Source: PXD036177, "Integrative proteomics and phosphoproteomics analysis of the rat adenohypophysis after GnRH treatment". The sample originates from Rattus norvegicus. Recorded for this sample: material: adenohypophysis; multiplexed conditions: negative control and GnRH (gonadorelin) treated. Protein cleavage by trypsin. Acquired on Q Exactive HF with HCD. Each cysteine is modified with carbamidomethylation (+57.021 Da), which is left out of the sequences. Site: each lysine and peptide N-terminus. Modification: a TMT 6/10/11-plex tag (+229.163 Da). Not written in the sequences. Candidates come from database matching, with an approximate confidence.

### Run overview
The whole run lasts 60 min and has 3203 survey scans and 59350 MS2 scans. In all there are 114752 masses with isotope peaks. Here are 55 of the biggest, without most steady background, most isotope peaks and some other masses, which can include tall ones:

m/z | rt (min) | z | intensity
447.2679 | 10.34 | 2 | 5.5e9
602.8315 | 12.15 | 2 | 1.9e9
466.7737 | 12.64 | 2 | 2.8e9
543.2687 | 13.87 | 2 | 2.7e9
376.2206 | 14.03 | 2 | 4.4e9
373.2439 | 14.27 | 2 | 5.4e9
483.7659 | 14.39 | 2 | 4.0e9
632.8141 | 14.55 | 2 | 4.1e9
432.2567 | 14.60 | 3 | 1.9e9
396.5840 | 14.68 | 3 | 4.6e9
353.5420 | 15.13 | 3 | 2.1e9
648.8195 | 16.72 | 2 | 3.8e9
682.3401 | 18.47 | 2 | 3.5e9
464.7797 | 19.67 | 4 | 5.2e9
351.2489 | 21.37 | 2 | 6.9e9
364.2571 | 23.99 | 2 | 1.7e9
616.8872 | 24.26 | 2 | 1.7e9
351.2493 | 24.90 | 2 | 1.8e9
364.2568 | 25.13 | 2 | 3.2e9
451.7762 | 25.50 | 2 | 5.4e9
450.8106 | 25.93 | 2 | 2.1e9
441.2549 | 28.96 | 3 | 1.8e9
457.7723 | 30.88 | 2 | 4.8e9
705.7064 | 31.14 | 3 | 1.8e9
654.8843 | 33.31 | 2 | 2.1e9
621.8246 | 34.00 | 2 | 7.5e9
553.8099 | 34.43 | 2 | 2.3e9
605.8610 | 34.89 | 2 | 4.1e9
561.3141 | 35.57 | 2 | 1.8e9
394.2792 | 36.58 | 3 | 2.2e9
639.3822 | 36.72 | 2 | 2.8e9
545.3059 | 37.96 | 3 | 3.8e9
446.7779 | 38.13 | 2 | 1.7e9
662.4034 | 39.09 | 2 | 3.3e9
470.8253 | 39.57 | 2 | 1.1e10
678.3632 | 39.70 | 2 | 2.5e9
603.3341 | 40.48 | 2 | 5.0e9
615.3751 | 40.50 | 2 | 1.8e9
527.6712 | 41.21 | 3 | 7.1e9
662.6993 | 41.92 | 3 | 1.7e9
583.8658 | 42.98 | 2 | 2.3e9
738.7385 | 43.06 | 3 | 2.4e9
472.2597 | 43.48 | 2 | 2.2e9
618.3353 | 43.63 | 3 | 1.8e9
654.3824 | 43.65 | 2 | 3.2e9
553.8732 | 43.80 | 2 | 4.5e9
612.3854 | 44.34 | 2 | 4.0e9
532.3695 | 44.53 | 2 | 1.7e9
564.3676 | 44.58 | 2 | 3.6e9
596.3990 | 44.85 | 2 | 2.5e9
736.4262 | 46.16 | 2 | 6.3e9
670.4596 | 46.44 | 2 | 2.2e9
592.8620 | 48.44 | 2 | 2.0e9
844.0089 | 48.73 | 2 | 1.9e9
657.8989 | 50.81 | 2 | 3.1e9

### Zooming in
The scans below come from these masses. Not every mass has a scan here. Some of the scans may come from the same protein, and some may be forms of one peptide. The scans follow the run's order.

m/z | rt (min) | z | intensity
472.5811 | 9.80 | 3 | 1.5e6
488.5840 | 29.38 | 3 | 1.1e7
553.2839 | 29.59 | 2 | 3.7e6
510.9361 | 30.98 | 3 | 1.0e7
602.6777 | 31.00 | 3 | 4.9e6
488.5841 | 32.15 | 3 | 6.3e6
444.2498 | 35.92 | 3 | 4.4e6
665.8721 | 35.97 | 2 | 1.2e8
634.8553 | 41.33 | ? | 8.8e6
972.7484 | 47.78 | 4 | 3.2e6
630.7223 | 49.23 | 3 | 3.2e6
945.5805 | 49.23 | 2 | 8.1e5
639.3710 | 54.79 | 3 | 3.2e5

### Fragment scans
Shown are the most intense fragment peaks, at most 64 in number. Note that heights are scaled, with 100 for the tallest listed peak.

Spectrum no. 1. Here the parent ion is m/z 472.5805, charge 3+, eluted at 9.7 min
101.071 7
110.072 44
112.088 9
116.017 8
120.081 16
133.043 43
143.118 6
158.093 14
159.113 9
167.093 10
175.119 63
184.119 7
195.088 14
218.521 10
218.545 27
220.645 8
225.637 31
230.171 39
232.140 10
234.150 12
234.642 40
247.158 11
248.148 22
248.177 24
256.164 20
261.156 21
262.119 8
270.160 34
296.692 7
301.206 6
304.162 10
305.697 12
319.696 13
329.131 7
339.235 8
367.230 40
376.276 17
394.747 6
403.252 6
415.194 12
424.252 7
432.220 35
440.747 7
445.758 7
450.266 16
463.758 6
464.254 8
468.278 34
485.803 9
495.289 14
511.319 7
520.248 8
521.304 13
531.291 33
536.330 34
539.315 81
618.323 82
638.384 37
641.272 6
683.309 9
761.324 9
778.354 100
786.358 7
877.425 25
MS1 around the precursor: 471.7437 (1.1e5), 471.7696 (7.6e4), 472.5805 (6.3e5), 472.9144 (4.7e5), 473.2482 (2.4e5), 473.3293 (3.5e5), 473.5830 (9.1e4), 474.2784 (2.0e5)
Best candidate: HTAVCSVQER (prob. 0.99)
Source protein: UV-stimulated scaffold protein A (Uvssa, D3ZND0)
Matched peaks:
y1+ 175.12
y2+ 304.16
y3+ 432.22
y4+ 531.29
y5+ 618.32
y6+ 778.35
y7+ 877.43
b1+ 367.23
b1++ 184.12
b2+ 468.28
b2++ 234.64
b3+ 539.32
b3++ 270.16
b4+ 638.38
b4++ 319.70
y1-NH3+ 158.09
y3-NH3+ 415.19
y6-NH3+ 761.32
b2-H2O+ 450.27
b2-H2O++ 225.64
b3-H2O+ 521.30
b3-H2O++ 261.16
a1+ 339.24
a3+ 511.32
Q immonium 101.07
H immonium 110.07
R-NH3 immonium 112.09
C(cam) immonium 133.04
intact tag 230.17

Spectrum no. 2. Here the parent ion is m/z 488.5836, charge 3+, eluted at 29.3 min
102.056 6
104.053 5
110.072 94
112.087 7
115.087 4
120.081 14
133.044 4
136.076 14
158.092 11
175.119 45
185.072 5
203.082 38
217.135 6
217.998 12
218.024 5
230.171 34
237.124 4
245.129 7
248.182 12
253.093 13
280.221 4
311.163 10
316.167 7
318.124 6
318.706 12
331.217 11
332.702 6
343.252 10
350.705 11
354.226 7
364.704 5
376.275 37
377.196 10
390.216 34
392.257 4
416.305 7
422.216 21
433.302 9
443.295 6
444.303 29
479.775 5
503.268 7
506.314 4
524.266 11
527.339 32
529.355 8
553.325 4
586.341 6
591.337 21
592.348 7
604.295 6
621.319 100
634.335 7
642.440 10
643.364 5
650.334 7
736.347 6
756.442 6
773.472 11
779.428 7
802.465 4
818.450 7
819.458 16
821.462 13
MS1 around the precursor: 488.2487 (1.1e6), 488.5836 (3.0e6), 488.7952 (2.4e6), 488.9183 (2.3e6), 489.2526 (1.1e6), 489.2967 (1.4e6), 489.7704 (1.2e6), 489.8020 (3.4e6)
Best candidate: TIM[Oxidation]HDPFAMR (prob. 0.99)
Source protein: Phosphoenolpyruvate carboxykinase [GTP], mitochondrial (Pck2, F1LQJ7)
Matched peaks:
y1+ 175.12
y3+ 377.20
y4+ 524.27
y5+ 621.32
y5++ 311.16
y6+ 736.35
b1+ 331.22
b2+ 444.30
b3+ 591.34
b4++ 364.70
b5++ 422.22
y1-NH3+ 158.09
y5-NH3+ 604.30
b3-CH4SO+ 527.34
b5-CH4SO+ 779.43
a2+ 416.31
PF-CO internal 217.14
PF internal 245.13
HD internal 253.09
PFA internal 316.17
M immonium 104.05
H immonium 110.07
R-NH3 immonium 112.09
F immonium 120.08
intact tag 230.17

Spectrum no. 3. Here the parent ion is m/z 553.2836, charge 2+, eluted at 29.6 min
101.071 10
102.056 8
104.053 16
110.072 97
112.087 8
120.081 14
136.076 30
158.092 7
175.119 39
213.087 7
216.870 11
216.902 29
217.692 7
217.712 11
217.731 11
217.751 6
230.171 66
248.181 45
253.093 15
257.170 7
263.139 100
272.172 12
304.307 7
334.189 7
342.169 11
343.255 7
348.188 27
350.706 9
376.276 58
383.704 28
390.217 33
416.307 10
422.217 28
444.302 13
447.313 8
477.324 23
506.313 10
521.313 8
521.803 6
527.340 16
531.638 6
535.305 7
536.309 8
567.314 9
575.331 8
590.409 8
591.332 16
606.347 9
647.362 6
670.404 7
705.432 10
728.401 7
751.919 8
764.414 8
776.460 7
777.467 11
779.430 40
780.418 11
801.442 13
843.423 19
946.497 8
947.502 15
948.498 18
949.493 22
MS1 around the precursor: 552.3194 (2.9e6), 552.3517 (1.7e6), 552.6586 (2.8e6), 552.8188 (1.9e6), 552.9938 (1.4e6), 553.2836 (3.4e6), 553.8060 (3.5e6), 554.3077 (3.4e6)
Against scan 2, this peptide measures about 358.18 Da lighter. Recurring here: that scan's b2+, b3+ and b5++. Moved by the same mass: scan 2's y5+ to 263.14 (y2+ here).
Best candidate: TIM[Oxidation]HDPF (prob. 0.90)
Source protein: Phosphoenolpyruvate carboxykinase [GTP], mitochondrial (Pck2, F1LQJ7)
Matched peaks:
y2+ 263.14
b2+ 444.30
b3+ 591.33
b4+ 728.40
b5+ 843.42
b5++ 422.22
b3-CH4SO+ 527.34
b5-CH4SO+ 779.43
a2+ 416.31
M immonium 104.05
H immonium 110.07
F immonium 120.08
intact tag 230.17

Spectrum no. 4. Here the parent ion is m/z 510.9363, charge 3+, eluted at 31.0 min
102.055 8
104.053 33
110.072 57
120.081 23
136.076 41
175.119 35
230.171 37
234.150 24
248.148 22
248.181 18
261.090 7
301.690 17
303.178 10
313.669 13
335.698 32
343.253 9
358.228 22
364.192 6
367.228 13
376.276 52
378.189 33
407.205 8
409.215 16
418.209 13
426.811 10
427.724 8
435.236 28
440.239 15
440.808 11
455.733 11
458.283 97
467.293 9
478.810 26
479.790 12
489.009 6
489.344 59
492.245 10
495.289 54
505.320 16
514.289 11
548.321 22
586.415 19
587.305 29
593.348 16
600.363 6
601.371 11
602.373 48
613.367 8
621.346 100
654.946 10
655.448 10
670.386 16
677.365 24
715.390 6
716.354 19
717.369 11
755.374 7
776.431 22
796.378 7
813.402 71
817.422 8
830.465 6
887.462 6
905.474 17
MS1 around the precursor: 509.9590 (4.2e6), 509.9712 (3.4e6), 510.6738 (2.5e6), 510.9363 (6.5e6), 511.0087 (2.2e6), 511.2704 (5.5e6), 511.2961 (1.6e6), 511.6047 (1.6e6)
Best candidate: QHMEVELPYR (prob. 0.99)
Source protein: Sphingosine-1-phosphate phosphatase 1 (Sgpp1, Q99P55)
Matched peaks:
y1+ 175.12
y3+ 435.24
y4+ 548.32
y5+ 677.37
y6+ 776.43
y7+ 905.47
b1+ 358.23
b2+ 495.29
b2++ 248.15
b3++ 313.67
b4+ 755.37
b4++ 378.19
b5++ 427.72
b6++ 492.25
y3-NH3+ 418.21
y7-H2O+ 887.46
a2+ 467.29
E immonium 102.06
M immonium 104.05
H immonium 110.07
Y immonium 136.08
intact tag 230.17

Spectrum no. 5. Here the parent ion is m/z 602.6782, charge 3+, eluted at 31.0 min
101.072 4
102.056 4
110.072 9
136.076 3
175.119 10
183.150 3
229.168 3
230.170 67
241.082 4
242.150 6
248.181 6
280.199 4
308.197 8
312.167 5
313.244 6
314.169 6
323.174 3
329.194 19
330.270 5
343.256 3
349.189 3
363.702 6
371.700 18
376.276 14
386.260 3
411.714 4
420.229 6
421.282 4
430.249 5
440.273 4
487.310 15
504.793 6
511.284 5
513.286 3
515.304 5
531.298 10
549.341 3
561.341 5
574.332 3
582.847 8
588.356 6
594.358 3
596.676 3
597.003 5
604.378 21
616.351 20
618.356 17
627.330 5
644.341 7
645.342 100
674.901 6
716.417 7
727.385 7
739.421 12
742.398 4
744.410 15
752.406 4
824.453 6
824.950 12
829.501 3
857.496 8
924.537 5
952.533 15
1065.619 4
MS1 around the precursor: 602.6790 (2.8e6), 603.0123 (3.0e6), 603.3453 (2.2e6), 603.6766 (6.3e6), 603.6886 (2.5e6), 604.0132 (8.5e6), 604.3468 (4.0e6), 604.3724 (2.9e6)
Best candidate: KYEELNIEPGR (prob. 0.99)
Source protein: UV-stimulated scaffold protein A (Uvssa, D3ZND0)
Matched peaks:
y1+ 175.12
y3+ 329.19
b3++ 440.27
b4++ 504.79
b5++ 561.34
b6++ 618.36
b7++ 674.90
b8++ 739.42
y3-NH3+ 312.17
prec-H2O+++ 596.68
prec-NH3+++ 597.00
E immonium 102.06
Y immonium 136.08
intact tag 230.17

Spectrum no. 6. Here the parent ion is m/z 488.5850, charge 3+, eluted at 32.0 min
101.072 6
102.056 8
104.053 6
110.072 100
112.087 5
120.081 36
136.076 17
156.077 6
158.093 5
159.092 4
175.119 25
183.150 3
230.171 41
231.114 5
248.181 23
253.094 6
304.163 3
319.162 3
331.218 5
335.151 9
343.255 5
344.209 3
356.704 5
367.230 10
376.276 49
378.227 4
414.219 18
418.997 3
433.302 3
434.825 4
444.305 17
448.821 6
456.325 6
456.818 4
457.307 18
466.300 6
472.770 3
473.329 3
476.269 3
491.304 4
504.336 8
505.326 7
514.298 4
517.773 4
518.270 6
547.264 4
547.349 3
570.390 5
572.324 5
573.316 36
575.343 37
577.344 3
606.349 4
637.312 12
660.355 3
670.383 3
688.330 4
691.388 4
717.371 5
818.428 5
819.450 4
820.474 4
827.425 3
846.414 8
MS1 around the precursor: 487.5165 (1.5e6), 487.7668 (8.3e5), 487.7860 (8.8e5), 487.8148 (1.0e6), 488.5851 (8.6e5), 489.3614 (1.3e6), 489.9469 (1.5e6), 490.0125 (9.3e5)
Same precursor as scan 2, but 3 min later. A modification may sit on another residue here, which would move the fragments between the two sites. The peaks in common include scan 2's b1+, b2+ and y1+.
Best candidate: TIMHDPFAM[Oxidation]R (prob. 0.90); TIMHDP[Oxidation]FAMR (prob. 0.05)
Source protein: Phosphoenolpyruvate carboxykinase [GTP], mitochondrial (Pck2, F1LQJ7)
Matched peaks, taking the likeliest candidate:
y1+ 175.12
y5+ 637.31
y5++ 319.16
b1+ 331.22
b2+ 444.31
b3+ 575.34
b4++ 356.70
b5+ 827.43
b5++ 414.22
y1-NH3+ 158.09
y5-CH4SO+ 573.32
a3+ 547.35
HD internal 253.09
M immonium 104.05
H immonium 110.07
R-NH3 immonium 112.09
F immonium 120.08
intact tag 230.17

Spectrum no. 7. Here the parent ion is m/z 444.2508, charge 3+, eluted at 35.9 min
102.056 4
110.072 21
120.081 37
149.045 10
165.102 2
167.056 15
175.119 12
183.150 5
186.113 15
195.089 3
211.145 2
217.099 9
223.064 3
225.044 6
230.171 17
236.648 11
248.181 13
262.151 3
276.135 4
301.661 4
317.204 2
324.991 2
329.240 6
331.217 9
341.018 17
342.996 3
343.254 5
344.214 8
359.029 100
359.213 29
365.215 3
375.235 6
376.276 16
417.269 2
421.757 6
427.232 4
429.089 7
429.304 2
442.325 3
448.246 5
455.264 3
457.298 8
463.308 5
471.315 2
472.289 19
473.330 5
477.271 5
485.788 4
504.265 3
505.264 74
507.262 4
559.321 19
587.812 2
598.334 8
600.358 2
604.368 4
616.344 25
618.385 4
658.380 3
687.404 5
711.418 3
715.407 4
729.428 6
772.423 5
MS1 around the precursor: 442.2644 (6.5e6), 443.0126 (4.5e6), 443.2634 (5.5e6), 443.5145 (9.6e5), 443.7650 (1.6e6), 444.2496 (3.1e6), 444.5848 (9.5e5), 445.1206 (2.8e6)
Best candidate: SMGPLGSPLSR (prob. 0.99)
Source protein: Phosphoenolpyruvate carboxykinase [GTP], mitochondrial (Pck2, F1LQJ7)
Matched peaks:
y1+ 175.12
y2+ 262.15
y3+ 375.24
y4+ 472.29
y4++ 236.65
y5+ 559.32
y6+ 616.34
y7+ 729.43
y7++ 365.22
b1+ 317.20
b2+ 448.25
b3+ 505.26
b5+ 715.41
b6+ 772.42
y4-NH3+ 455.26
y6-H2O+ 598.33
y7-H2O+ 711.42
a3+ 477.27
a5+ 687.40
intact tag 230.17

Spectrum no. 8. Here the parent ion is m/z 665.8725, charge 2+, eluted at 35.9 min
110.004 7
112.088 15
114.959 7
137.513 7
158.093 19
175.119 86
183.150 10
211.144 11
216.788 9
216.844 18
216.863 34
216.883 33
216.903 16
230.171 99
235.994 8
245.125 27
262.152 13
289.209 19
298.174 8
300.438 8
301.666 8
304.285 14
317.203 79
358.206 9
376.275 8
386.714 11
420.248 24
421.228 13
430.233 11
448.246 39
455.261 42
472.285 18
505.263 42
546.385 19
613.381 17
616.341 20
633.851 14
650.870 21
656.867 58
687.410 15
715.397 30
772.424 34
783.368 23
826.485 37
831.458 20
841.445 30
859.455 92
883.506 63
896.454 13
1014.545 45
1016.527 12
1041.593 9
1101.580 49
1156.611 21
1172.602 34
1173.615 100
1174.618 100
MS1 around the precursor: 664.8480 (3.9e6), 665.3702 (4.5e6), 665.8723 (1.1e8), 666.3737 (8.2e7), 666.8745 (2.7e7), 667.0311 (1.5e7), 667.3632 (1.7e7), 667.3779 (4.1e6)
The same neutral mass as scan 7, in a different charge state and at about the same time. Recurring here: scan 7's b2+, b3+, b5+, b6+, y1+, y2+, y4+ and y6+.
Best candidate: SMGPLGSPLSR (prob. 0.99)
Source protein: Phosphoenolpyruvate carboxykinase [GTP], mitochondrial (Pck2, F1LQJ7)
Matched peaks:
y1+ 175.12
y2+ 262.15
y4+ 472.29
y6+ 616.34
y8+ 826.49
y9+ 883.51
y10+ 1014.55
b1+ 317.20
b2+ 448.25
b3+ 505.26
b5+ 715.40
b6+ 772.42
b7+ 859.46
b10+ 1156.61
y1-NH3+ 158.09
y2-NH3+ 245.13
y3-NH3+ 358.21
y4-NH3+ 455.26
b2-H2O+ 430.23
b7-H2O+ 841.45
a1+ 289.21
a2+ 420.25
a5+ 687.41
a7+ 831.46
prec-H2O++ 656.87
PL-CO internal 183.15
PL internal 211.14
SPL internal 298.17
R-NH3 immonium 112.09
intact tag 230.17

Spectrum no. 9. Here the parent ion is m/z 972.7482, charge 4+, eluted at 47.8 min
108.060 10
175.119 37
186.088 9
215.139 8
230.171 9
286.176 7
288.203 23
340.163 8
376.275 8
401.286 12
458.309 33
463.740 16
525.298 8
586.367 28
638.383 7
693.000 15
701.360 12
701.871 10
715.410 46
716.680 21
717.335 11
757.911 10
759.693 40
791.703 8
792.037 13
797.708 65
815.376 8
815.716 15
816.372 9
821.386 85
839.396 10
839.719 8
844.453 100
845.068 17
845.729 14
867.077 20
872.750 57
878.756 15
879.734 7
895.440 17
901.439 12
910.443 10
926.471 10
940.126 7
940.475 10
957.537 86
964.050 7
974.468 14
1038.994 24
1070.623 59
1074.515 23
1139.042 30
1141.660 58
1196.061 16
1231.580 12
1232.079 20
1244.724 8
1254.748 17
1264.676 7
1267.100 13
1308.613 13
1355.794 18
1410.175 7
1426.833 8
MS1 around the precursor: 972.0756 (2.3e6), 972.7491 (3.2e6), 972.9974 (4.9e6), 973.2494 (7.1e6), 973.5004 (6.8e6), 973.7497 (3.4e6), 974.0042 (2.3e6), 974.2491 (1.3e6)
Best candidate: SAHLCQPAGIHICDGTEAENAATLALLEEQGLIR (prob. 0.99)
Source protein: Phosphoenolpyruvate carboxykinase [GTP], mitochondrial (Pck2, F1LQJ7)
Matched peaks:
y1+ 175.12
y2+ 288.20
y3+ 401.29
y4+ 458.31
y5+ 586.37
y6+ 715.41
y7+ 844.45
y8+ 957.54
y9+ 1070.62
y10+ 1141.66
y11+ 1254.75
y12+ 1355.79
y13+ 1426.83
b3+ 525.30
b4+ 638.38
b6+ 926.47
b6++ 463.74
b10+ 1264.68
b12++ 757.91
b14++ 895.44
b16++ 974.47
b17++ 1038.99
b17+++ 693.00
b18++ 1074.52
b18+++ 716.68
b19++ 1139.04
b19+++ 759.69
b20++ 1196.06
b20+++ 797.71
b21++ 1231.58
b21+++ 821.39
b22++ 1267.10
b22+++ 845.07
b23+++ 878.76
b25+++ 940.13
b23-H2O++ 1308.61
NA internal 186.09
TL internal 215.14
ATL internal 286.18
intact tag 230.17
b21++ isotope 1232.08

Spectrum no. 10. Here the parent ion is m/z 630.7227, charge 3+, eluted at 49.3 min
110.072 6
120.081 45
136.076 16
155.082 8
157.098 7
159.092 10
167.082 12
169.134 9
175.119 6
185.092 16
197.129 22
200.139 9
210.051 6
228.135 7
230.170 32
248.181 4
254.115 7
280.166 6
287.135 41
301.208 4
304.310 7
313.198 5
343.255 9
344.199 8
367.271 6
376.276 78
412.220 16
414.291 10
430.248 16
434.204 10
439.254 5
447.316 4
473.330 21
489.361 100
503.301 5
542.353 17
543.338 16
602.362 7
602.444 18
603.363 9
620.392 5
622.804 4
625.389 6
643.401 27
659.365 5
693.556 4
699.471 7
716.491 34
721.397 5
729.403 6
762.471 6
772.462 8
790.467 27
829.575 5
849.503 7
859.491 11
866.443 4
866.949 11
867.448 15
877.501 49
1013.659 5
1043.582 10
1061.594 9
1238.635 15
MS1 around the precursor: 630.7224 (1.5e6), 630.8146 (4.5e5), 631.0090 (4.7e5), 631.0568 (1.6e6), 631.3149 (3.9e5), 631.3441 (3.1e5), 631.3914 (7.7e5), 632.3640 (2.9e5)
Best candidate: LAQTFSPSINILK (prob. 0.99)
Source protein: Threonine synthase-like 1 (Thnsl1, E9PTK4)
Matched peaks:
y1+ 376.28
y2+ 489.36
y3+ 602.44
y4+ 716.49
y5+ 829.58
y7+ 1013.66
b1+ 343.26
b2+ 414.29
b3+ 542.35
b4+ 643.40
b5+ 790.47
b6+ 877.50
b8+ 1061.59
y4-NH3+ 699.47
b4-H2O+ 625.39
b5-H2O+ 772.46
b6-H2O+ 859.49
b8-H2O+ 1043.58
a5+ 762.47
a6+ 849.50
SP-CO internal 157.10
SP-H2O internal 167.08
SP internal 185.09
IN-CO internal 200.14
IN internal 228.14
PSIN internal 412.22
F immonium 120.08
intact tag 230.17

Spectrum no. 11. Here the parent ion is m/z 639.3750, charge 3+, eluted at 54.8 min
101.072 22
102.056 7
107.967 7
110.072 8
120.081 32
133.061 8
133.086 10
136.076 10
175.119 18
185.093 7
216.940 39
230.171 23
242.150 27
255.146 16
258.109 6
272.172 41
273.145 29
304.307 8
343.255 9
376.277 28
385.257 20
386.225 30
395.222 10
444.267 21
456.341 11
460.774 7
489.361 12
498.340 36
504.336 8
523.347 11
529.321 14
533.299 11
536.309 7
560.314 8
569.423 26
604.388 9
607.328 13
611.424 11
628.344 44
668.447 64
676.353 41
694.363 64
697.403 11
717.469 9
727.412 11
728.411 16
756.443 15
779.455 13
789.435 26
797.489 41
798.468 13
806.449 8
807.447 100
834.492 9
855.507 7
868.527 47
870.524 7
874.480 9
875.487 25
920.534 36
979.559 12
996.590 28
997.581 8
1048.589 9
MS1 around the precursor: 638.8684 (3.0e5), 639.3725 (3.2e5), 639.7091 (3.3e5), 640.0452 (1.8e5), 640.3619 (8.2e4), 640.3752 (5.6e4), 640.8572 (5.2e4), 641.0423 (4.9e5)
Best candidate: DVYSILQAEGILLPR (prob. 0.99)
Source protein: Inositol hexakisphosphate and diphosphoinositol-pentakisphosphate kinase (Ppip5k2, A0ABK0LQY2)
Matched peaks:
y1+ 175.12
y2+ 272.17
y3+ 385.26
y4+ 498.34
y5+ 611.42
y6+ 668.45
y7+ 797.49
y8+ 868.53
y9+ 996.59
b2+ 444.27
b3+ 607.33
b4+ 694.36
b5+ 807.45
b6+ 920.53
b7+ 1048.59
y2-NH3+ 255.15
y9-NH3+ 979.56
y13-NH3++ 728.41
b4-H2O+ 676.35
b5-H2O+ 789.44
a5+ 779.46
LQ internal 242.15
AEG internal 258.11
Q immonium 101.07
E immonium 102.06
Y immonium 136.08
intact tag 230.17

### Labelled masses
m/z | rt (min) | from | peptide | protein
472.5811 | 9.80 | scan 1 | HTAVCSVQER | Uvssa
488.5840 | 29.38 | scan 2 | TIM[Oxidation]HDPFAMR | Pck2
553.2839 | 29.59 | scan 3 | TIM[Oxidation]HDPF | Pck2
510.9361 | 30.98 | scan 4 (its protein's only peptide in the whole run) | QHMEVELPYR | Sgpp1 (rests on one peptide)
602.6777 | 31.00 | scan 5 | KYEELNIEPGR | Uvssa
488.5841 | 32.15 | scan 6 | TIMHDPFAM[Oxidation]R (site uncertain) | Pck2
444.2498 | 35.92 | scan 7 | SMGPLGSPLSR | Pck2
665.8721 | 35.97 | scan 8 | SMGPLGSPLSR | Pck2
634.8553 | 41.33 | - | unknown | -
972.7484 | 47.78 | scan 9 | SAHLCQPAGIHICDGTEAENAATLALLEEQGLIR | Pck2
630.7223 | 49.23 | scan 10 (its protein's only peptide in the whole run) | LAQTFSPSINILK | Thnsl1 (rests on one peptide)
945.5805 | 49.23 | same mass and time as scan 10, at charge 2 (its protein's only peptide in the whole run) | LAQTFSPSINILK | Thnsl1 (rests on one peptide)
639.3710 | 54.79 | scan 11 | DVYSILQAEGILLPR | Ppip5k2

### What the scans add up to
- Scans 1 and 5: 2 peptides of UV-stimulated scaffold protein A (Uvssa, D3ZND0). These scans cover residues 384-394 and 448-457 of its 720 residues.
- Scans 2, 3, 6, 7, 8 and 9: 4 peptides of Phosphoenolpyruvate carboxykinase [GTP], mitochondrial (Pck2, F1LQJ7). These scans cover residues 78-111, 190-200 and 519-528 of its 667 residues.